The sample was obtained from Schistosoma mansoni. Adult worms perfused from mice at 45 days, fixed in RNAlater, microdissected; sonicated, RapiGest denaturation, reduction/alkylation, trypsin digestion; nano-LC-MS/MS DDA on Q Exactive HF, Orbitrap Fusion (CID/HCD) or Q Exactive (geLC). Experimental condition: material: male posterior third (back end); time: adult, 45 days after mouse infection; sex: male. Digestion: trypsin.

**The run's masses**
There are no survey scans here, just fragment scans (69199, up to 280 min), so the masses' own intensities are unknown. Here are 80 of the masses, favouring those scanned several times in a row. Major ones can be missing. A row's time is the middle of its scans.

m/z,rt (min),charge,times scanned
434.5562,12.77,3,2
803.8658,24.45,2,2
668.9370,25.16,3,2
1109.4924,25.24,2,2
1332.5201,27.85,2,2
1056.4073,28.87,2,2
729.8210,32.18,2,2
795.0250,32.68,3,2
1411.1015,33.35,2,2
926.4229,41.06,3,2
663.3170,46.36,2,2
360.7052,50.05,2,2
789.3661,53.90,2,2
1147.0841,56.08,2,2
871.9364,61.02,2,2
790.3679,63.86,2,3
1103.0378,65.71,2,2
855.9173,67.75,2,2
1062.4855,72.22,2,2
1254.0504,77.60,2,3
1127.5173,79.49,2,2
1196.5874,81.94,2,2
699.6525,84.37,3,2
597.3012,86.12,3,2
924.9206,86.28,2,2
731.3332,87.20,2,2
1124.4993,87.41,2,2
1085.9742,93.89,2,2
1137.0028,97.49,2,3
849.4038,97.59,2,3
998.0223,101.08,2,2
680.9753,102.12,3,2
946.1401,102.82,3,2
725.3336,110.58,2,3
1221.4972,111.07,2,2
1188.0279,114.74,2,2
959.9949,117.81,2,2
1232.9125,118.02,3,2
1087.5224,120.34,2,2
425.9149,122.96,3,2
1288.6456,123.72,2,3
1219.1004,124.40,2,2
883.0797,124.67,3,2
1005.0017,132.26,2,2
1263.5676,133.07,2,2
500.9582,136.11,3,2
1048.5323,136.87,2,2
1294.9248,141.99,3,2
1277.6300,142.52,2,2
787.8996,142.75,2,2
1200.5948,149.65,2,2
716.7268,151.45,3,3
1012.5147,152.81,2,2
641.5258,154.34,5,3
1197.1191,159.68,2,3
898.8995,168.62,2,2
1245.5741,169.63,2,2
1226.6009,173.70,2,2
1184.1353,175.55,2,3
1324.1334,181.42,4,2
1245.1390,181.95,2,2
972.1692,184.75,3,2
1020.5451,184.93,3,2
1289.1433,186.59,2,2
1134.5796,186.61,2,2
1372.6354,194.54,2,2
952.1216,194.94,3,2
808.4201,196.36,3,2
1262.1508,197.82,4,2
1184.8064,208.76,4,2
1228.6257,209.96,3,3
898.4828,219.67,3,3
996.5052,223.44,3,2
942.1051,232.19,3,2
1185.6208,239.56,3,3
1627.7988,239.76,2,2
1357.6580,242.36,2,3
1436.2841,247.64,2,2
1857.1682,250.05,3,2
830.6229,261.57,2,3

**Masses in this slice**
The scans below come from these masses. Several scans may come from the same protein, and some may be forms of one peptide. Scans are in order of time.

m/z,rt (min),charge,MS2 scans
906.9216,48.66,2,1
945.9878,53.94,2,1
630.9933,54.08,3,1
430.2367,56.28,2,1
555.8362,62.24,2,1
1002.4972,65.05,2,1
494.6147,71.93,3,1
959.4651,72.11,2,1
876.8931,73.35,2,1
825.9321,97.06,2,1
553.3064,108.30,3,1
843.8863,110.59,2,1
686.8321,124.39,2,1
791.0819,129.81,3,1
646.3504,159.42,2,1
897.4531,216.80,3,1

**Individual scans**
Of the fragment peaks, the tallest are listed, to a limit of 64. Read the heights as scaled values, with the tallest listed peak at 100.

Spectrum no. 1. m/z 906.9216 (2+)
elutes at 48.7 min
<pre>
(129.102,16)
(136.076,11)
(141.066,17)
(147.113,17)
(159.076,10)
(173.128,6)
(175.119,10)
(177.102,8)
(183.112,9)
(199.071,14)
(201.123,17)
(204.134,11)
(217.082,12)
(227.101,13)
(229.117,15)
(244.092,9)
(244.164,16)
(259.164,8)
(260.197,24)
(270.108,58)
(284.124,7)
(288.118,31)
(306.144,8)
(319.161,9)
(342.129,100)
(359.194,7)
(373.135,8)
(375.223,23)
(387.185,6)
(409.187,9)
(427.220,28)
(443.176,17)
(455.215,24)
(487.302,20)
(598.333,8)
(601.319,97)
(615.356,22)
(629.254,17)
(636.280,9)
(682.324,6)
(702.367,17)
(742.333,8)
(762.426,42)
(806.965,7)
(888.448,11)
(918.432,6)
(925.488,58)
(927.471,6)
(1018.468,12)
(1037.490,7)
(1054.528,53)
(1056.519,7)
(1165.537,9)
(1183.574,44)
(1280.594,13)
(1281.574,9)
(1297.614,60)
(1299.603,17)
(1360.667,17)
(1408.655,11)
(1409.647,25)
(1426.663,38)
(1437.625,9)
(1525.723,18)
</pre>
Peak assignments: 129.102 = y1-18; 136.076 = Imm-Y; 141.066 = b2-18; 147.113 = y1; 159.076 = b2; 199.071 = internal SE-18; 201.123 = internal EV-28; 217.082 = internal SE; 229.117 = internal EV; 244.092 = internal EN; 244.164 = y2; 270.108 = b3-18; 288.118 = b3; 359.194 = a4; 373.135 = internal ENE; 387.185 = b4; 487.302 = y4; 598.333 = y5-17; 615.356 = y5; 762.426 = y6; 925.488 = y7; 1054.528 = y8; 1183.574 = y9; 1280.594 = y10-17; 1297.614 = y10; 1408.655 = y11-18; 1426.663 = y11; 1525.723 = y12
Call: ASEVENEEYFQSRPK
Estimated confidence: 99%

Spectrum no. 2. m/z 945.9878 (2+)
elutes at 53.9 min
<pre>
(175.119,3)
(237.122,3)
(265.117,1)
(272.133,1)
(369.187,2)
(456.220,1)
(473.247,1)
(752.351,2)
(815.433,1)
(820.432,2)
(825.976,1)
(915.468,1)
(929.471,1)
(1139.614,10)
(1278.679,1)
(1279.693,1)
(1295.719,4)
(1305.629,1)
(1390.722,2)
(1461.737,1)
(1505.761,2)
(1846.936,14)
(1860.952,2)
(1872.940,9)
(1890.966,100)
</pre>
Peak assignments: 175.119 = y1; 237.122 = a2; 265.117 = b2; 272.133 = y2-17; 369.187 = y3-17; 456.220 = y4-17; 473.247 = y4; 752.351 = b6; 815.433 = y8; 929.471 = y9; 1139.614 = y11; 1278.679 = y12-17; 1295.719 = y12; 1305.629 = b12; 1505.761 = b14; 1890.966 = p
Call: TYTTERPINSAAISPNR
Estimated confidence: 99%

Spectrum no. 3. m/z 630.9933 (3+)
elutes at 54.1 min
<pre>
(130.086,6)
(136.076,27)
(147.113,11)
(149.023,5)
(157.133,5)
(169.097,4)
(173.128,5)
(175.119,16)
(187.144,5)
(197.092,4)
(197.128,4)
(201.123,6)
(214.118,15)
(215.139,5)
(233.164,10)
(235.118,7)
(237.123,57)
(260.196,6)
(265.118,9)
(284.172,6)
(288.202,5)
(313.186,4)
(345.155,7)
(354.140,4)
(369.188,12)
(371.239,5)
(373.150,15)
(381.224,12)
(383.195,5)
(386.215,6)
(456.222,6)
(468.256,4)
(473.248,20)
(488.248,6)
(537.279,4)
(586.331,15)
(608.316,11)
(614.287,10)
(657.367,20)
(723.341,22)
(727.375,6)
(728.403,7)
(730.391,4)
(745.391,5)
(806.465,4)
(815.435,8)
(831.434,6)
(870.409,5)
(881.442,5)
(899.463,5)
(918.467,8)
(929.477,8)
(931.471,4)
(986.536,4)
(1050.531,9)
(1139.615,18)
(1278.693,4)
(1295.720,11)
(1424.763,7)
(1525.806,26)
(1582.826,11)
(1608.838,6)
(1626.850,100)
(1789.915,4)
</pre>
The same neutral mass as scan 2, in a different charge state and at about the same time. Shared peaks include that scan's b2, y1, y4, y8, y9, y11 and y12.
Peak assignments: 136.076 = Imm-Y; 173.128 = internal IS-28; 175.119 = y1; 201.123 = internal IS; 265.118 = b2; 369.188 = y3-17; 386.215 = y3; 456.222 = y4-17; 473.248 = y4; 488.248 = internal TTER; 586.331 = y5; 657.367 = y6; 728.403 = y7; 815.435 = y8; 929.477 = y9; 1139.615 = y11; 1278.693 = y12-17; 1295.720 = y12; 1424.763 = y13; 1525.806 = y14; 1608.838 = y15-18; 1626.850 = y15; 1789.915 = y16
Call: TYTTERPINSAAISPNR
Estimated confidence: 99%

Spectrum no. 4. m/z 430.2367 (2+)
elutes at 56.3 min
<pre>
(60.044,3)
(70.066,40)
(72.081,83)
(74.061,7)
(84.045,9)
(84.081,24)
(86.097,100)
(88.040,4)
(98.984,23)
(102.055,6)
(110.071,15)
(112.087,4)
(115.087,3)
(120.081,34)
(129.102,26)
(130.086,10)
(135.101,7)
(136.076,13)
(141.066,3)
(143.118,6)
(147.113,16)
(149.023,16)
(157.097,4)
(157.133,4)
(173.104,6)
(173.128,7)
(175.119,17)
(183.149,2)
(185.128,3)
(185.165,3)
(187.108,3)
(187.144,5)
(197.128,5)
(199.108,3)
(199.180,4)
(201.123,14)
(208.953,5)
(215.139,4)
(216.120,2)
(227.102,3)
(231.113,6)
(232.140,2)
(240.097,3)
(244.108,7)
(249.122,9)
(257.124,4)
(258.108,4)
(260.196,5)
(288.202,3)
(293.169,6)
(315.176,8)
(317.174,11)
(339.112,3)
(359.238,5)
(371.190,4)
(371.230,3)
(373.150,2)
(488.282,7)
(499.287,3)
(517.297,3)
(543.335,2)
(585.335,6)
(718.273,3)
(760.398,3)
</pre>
Peak assignments: 72.081 = Imm-V; 84.045 = Imm-E-18; 84.081 = Imm-K-17; 86.097 = Imm-L/I; 102.055 = Imm-E; 129.102 = a2; 130.086 = y1-17; 147.113 = y1; 157.097 = b2; 240.097 = internal EQ-18; 244.108 = internal GW; 258.108 = internal EQ; 260.196 = y2; 371.190 = internal EQL; 371.230 = y3-17; 373.150 = internal GWE; 499.287 = y4-18; 517.297 = y4; 760.398 = y6
Call: VGWEQLK
Estimated confidence: 99%

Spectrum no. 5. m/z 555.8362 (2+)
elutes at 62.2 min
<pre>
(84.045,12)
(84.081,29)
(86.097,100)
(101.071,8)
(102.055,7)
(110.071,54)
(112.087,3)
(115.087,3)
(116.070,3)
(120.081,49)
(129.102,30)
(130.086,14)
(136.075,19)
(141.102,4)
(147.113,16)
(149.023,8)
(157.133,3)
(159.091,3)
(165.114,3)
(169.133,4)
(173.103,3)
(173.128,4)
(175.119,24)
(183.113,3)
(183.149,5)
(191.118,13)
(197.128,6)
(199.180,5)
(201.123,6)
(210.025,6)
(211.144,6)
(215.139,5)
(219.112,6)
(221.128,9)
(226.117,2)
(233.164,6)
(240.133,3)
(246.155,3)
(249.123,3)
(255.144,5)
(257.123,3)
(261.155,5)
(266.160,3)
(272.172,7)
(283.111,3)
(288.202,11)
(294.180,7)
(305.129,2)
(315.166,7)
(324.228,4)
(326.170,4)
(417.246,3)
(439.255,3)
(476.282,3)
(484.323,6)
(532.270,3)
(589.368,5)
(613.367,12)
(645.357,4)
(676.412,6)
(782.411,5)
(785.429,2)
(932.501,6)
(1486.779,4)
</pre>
Peak assignments: 84.081 = Imm-K-17; 86.097 = Imm-L/I; 110.071 = Imm-H; 120.081 = Imm-F; 129.102 = y1-18; 130.086 = y1-17; 147.113 = y1; 266.160 = b2; 294.180 = y2; 324.228 = internal PLL; 326.170 = internal DPL; 439.255 = internal DPLL
Call: HKDPLLLFK
Estimated confidence: 90%

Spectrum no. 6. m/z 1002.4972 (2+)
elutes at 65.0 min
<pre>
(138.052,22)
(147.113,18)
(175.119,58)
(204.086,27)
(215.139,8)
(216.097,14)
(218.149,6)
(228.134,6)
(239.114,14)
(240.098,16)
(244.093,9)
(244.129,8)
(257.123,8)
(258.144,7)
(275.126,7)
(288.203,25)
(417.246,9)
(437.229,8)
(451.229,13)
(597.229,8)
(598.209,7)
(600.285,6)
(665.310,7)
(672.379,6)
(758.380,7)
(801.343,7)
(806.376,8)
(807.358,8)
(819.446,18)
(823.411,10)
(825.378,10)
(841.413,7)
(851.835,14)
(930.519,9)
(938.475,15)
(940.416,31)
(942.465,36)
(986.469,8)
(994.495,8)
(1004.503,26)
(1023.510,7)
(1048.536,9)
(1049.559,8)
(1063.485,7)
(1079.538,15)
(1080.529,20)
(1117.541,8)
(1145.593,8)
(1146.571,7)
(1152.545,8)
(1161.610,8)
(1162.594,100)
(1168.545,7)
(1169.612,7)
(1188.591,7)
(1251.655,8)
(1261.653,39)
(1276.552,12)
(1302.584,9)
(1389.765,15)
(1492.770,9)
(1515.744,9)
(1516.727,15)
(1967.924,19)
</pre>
Peak assignments: 175.119 = y1; 239.114 = b2-18; 240.098 = b2-17; 257.123 = b2; 597.229 = b5-18; 598.209 = b5-17; 672.379 = y6; 819.446 = y7; 825.378 = b7-17; 938.475 = y16^2+; 1048.536 = y9; 1162.594 = y10; 1261.653 = y11; 1389.765 = y12
Call: QQENDKVNTQFAQLANR
Estimated confidence: 99%

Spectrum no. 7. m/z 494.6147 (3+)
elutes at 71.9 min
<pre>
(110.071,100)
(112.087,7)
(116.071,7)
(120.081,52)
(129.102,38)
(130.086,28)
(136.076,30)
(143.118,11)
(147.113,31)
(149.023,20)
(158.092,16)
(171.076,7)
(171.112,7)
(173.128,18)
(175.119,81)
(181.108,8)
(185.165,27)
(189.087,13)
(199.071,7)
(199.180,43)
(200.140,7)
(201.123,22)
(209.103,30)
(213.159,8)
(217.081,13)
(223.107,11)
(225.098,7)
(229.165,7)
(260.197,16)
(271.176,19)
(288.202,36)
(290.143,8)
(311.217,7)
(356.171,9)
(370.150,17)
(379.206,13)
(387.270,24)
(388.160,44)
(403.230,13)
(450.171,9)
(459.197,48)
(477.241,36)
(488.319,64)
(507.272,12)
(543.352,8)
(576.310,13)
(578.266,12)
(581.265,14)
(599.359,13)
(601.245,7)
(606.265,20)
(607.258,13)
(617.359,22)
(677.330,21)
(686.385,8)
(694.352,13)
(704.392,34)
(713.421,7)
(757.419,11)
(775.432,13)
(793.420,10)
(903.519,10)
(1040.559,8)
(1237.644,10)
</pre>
Peak assignments: 110.071 = Imm-H; 129.102 = y1-18; 130.086 = y1-17; 147.113 = y1; 199.180 = a2; 260.197 = y2; 903.519 = y8; 1040.559 = y9; 1237.644 = y11-18
Call: LIQSHNLSSELLK
Estimated confidence: 90%
Another precursor seems to contribute: SYHAFVASETVIR (3+, m/z 493.92): 175.119 = y1; 288.202 = y2; 387.270 = y3; 388.160 = b3; 459.197 = b4; 488.319 = y4; 606.265 = b5; 617.359 = y5; 704.392 = y6; 775.432 = y7

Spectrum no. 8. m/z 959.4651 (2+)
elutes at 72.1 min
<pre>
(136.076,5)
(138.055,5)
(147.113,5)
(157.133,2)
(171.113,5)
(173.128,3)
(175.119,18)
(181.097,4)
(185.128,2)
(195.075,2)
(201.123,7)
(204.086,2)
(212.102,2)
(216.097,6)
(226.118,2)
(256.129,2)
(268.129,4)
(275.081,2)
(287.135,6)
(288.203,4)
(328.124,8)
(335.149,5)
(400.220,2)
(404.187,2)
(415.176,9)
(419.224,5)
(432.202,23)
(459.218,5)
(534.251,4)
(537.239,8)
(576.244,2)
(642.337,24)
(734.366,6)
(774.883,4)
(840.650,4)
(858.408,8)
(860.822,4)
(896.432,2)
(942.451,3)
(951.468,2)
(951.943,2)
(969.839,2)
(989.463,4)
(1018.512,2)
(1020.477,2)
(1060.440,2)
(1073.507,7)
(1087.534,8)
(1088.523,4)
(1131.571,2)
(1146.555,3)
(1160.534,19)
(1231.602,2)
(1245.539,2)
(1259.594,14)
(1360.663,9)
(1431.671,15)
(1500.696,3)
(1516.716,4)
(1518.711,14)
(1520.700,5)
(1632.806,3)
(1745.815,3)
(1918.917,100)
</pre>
Peak assignments: 175.119 = y1; 287.135 = b3; 335.149 = y2; 400.220 = b4; 415.176 = y3-17; 432.202 = y3; 642.337 = y5; 858.408 = y7; 1073.507 = y9; 1160.534 = y10; 1259.594 = y11; 1360.663 = y12; 1431.671 = y13; 1500.696 = y14-18; 1518.711 = y14
Call: ASQISATVSSQSEPIPC[+57.0215]R
Estimated confidence: 99%

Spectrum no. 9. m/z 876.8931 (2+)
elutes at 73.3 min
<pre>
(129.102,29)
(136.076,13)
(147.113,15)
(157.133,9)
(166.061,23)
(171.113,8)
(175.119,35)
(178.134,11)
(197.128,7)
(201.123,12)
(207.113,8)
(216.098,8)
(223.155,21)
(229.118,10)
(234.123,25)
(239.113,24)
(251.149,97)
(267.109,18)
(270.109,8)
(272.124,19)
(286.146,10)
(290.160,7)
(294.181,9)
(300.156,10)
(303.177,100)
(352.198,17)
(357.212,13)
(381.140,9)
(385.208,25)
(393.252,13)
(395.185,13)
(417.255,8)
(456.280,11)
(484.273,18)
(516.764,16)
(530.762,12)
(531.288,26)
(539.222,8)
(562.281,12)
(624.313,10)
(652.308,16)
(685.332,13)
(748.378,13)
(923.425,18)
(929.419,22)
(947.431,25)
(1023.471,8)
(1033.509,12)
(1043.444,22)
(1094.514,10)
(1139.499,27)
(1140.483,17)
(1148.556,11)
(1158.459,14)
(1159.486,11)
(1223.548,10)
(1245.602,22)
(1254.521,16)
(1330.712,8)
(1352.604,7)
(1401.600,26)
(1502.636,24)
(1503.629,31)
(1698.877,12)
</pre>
Peak assignments: 136.076 = Imm-Y; 175.119 = y1; 223.155 = a2; 251.149 = b2; 286.146 = y2-17; 303.177 = y2; 352.198 = b3; 531.288 = y4; 923.425 = y7; 1139.499 = y9; 1254.521 = y10; 1401.600 = y11; 1502.636 = y12; 1503.629 = y12 iso1
Call: LHTFDSEYNDLDQR
Estimated confidence: 99%

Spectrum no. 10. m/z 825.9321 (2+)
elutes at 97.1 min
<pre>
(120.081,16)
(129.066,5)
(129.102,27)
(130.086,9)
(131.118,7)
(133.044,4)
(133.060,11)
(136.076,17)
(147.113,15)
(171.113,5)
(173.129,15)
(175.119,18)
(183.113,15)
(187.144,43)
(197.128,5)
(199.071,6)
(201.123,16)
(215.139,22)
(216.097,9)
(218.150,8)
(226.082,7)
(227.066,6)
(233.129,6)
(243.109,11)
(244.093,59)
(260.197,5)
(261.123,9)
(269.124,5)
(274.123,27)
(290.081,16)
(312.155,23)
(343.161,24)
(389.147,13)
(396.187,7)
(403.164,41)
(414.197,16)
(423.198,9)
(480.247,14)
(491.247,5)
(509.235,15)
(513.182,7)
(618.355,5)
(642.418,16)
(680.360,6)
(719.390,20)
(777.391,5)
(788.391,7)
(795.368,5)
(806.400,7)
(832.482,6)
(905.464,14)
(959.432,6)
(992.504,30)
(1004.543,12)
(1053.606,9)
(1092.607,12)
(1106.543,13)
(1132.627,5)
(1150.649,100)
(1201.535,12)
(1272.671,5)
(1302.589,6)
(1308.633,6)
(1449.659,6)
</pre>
Peak assignments: 129.102 = y1-18; 130.086 = y1-17; 136.076 = Imm-Y; 147.113 = y1; 187.144 = a2; 197.128 = b2-18; 215.139 = b2; 260.197 = y2; 618.355 = y5; 719.390 = y6; 832.482 = y7; 1092.607 = y9
Call: TLAGDTPYITTEQLK
Estimated confidence: 99%

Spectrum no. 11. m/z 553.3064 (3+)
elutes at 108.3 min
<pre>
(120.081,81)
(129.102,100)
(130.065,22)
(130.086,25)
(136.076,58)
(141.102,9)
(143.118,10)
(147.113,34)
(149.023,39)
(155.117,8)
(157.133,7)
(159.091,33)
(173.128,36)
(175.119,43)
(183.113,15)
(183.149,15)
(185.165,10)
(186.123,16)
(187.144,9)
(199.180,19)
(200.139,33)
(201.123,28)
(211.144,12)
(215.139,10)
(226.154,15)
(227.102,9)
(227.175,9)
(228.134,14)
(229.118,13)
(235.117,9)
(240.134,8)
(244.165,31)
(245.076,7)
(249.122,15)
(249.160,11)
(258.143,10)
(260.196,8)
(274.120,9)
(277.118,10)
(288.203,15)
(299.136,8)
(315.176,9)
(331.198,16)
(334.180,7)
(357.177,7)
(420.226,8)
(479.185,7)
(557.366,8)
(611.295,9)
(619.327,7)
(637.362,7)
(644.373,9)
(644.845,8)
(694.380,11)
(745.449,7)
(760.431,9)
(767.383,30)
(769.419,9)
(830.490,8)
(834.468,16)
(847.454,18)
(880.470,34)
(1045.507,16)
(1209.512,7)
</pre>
Peak assignments: 129.102 = y1-18; 130.086 = y1-17; 136.076 = Imm-Y; 147.113 = y1; 159.091 = Imm-W; 183.149 = a2; 211.144 = b2; 226.154 = y2-18; 244.165 = y2; 299.136 = internal PSN; 331.198 = y3; 557.366 = y5; 637.362 = b6; 760.431 = y7-17; 834.468 = y8; 880.470 = b8
Call: LPKPSNWGGYILSPK picked at isotope +1
Estimated confidence: 98%

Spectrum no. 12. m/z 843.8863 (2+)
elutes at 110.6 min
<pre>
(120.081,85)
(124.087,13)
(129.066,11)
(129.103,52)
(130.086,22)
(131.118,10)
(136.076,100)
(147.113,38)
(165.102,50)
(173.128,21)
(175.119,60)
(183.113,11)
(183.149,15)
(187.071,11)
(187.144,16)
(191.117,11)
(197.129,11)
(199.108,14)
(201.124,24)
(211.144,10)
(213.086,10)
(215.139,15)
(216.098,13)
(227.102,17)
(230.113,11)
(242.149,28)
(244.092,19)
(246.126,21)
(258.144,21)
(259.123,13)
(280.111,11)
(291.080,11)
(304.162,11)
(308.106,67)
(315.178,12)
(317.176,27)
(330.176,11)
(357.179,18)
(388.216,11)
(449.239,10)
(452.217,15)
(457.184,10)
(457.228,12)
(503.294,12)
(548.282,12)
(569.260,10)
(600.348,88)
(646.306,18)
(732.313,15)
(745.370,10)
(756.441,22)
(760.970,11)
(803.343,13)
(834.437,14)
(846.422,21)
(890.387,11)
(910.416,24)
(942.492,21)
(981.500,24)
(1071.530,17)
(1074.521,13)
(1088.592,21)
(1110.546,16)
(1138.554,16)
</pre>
Peak assignments: 120.081 = Imm-F; 129.103 = y1-18; 130.086 = y1-17; 147.113 = y1; 201.124 = y2-17; 280.111 = a2; 308.106 = b2; 357.179 = internal IQD; 388.216 = y4-64; 452.217 = y4; 646.306 = y6-64; 745.370 = y7-64; 846.422 = y8-64; 910.416 = y8
Call: FC[+57.0215]IQDITVEEM[+15.9949]SAK
Estimated confidence: 90%

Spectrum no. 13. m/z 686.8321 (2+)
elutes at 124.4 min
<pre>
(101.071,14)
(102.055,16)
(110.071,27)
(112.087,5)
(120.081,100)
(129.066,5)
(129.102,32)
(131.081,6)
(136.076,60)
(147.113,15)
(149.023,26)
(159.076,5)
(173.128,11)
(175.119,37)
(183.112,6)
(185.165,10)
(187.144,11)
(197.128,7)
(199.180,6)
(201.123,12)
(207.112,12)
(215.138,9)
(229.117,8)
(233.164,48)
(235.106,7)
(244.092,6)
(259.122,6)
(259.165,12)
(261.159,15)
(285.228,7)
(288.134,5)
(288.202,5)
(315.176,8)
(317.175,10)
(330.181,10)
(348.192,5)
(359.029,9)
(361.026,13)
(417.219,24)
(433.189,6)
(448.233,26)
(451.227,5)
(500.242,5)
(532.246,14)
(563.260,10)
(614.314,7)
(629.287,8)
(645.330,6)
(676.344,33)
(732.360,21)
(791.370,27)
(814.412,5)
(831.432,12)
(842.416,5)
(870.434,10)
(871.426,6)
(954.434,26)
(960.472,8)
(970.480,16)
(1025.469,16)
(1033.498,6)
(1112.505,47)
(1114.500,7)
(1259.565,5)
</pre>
Peak assignments: 112.087 = Imm-R-17; 120.081 = Imm-F; 131.081 = internal SA-28; 136.076 = Imm-Y; 159.076 = internal SA; 175.119 = y1; 201.123 = internal DL-28; 207.112 = internal FS-28; 229.117 = internal DL; 233.164 = a2; 235.106 = internal FS; 261.159 = b2; 288.202 = y2; 330.181 = b3-18; 348.192 = b3; 448.233 = y3; 563.260 = y4; 676.344 = y5; 791.370 = y6; 954.434 = y7; 1025.469 = y8; 1112.505 = y9; 1259.565 = y10
Call: LFSAYDLDC[+57.0215]IR
Estimated confidence: 99%
Another precursor seems to contribute: RLDDELQYIVANGPAEQK (3+, m/z 687.02): 147.113 = y1; 500.242 = b4; 629.287 = b5; 870.434 = b7; 1033.498 = b8

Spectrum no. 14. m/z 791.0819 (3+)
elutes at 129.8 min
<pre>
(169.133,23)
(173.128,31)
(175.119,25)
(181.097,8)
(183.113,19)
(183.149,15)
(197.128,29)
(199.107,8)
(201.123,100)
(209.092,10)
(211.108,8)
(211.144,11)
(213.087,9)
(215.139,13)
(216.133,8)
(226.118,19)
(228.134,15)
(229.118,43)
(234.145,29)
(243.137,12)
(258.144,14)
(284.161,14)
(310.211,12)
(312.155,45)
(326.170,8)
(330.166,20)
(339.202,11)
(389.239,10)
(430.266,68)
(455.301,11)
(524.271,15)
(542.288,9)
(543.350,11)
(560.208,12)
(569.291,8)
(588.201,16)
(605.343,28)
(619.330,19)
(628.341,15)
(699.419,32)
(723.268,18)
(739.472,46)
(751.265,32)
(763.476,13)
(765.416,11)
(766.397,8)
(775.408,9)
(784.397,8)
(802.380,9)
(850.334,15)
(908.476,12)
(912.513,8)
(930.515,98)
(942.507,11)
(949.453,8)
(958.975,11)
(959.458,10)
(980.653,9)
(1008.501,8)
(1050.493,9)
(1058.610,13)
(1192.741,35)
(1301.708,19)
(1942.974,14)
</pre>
Peak assignments: 211.108 = b2-17; 228.134 = b2; 258.144 = y2-18; 284.161 = b5-17^2+; 339.202 = b3-17; 389.239 = y3; 455.301 = b4; 619.330 = y5; 912.513 = y8-18; 930.515 = y8; 958.975 = y16^2+; 1008.501 = y17^2+; 1058.610 = y9; 1301.708 = y11
Call: LNKVEEDLEGWKPTITELEK
Estimated confidence: 90%

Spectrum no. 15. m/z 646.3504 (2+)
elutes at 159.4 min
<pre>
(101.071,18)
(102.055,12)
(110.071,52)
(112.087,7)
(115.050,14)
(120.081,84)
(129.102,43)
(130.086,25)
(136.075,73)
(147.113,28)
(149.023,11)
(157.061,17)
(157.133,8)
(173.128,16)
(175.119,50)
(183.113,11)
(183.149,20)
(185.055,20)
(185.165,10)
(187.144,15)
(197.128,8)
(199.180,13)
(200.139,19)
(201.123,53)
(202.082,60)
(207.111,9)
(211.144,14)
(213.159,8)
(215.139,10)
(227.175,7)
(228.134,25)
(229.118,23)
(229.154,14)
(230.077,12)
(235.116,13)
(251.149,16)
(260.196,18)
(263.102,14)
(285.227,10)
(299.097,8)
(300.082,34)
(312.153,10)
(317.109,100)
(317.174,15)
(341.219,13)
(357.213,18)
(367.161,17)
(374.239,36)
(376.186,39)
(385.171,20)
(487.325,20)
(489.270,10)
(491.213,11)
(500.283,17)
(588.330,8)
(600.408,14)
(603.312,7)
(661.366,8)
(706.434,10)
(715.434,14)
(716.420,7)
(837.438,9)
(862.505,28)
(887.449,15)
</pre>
Peak assignments: 120.081 = Imm-F; 129.102 = y1-18; 130.086 = y1-17; 147.113 = y1; 185.055 = b2-17; 202.082 = b2; 260.196 = y2; 299.097 = b3-18; 300.082 = b3-17; 317.109 = b3; 341.219 = internal IIN; 357.213 = y3-17; 374.239 = y3; 376.186 = internal DIF; 487.325 = y4; 489.270 = internal IFDI; 491.213 = internal DIFD; 600.408 = y5; 715.434 = y6; 862.505 = y7
Call: SNDIFDIINLK
Estimated confidence: 99%

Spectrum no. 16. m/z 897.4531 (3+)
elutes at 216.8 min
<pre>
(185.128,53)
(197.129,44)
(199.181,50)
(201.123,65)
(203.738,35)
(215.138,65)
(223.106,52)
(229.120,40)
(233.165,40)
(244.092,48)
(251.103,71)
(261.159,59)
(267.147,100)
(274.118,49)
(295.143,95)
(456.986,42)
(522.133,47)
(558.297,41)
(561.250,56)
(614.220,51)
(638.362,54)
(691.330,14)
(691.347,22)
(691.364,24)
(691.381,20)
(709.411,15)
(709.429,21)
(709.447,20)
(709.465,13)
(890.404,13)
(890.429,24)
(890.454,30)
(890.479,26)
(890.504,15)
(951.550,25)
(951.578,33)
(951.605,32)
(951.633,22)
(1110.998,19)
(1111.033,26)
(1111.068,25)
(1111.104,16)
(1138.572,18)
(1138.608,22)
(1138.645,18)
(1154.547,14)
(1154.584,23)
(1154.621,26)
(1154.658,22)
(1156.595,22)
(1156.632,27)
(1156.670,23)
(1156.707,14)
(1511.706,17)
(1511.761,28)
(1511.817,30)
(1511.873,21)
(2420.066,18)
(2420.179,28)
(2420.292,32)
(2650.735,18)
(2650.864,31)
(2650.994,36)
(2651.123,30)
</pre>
Peak assignments: none
Call: unassigned

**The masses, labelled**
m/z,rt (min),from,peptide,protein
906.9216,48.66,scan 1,ASEVENEEYFQSRPK,PNPO
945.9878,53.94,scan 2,TYTTERPINSAAISPNR,Eukaryotic translation initiation factor 3 subunit I (A0A3Q0KBV4)
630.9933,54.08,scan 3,TYTTERPINSAAISPNR,Eukaryotic translation initiation factor 3 subunit I (A0A3Q0KBV4)
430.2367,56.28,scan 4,VGWEQLK,Putative alpha-actinin (A0A3Q0KE94)
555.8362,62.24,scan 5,HKDPLLLFK,PNPO
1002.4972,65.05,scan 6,QQENDKVNTQFAQLANR,Putative alpha-actinin (A0A3Q0KE94)
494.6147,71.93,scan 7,LIQSHNLSSELLK,Putative alpha-actinin (A0A3Q0KE94)
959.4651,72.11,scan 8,ASQISATVSSQSEPIPC[+57.0215]R,PNPO
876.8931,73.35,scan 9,LHTFDSEYNDLDQR,Eukaryotic translation initiation factor 3 subunit I (A0A3Q0KBV4)
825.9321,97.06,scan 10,TLAGDTPYITTEQLK,Putative alpha-actinin (A0A3Q0KE94)
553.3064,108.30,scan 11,LPKPSNWGGYILSPK picked at isotope +1,PNPO
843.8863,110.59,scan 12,FC[+57.0215]IQDITVEEM[+15.9949]SAK,Putative alpha-actinin (A0A3Q0KE94)
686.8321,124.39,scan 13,LFSAYDLDC[+57.0215]IR,Eukaryotic translation initiation factor 3 subunit I (A0A3Q0KBV4)
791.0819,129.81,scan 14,LNKVEEDLEGWKPTITELEK,Putative alpha-actinin (A0A3Q0KE94)
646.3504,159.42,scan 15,SNDIFDIINLK,PNPO
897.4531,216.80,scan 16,unlabelled,-

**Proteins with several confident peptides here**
- Scans 1, 5, 8, 11 and 15: 5 peptides of pyridoxal 5'-phosphate synthase (PNPO, G4M1K6). These scans cover residues 28-47, 133-165 and 185-199 of its 246 residues.
- Scans 2, 3, 9 and 13: 3 peptides of Eukaryotic translation initiation factor 3 subunit I (A0A3Q0KBV4). These scans cover residues 215-242 and 312-325 of its 327 residues.
- Scans 4, 6, 7, 10, 12 and 14: 6 peptides of Putative alpha-actinin (A0A3Q0KE94). These scans cover residues 139-152, 583-595, 631-647, 677-696, 721-727 and 841-855 of its 899 residues.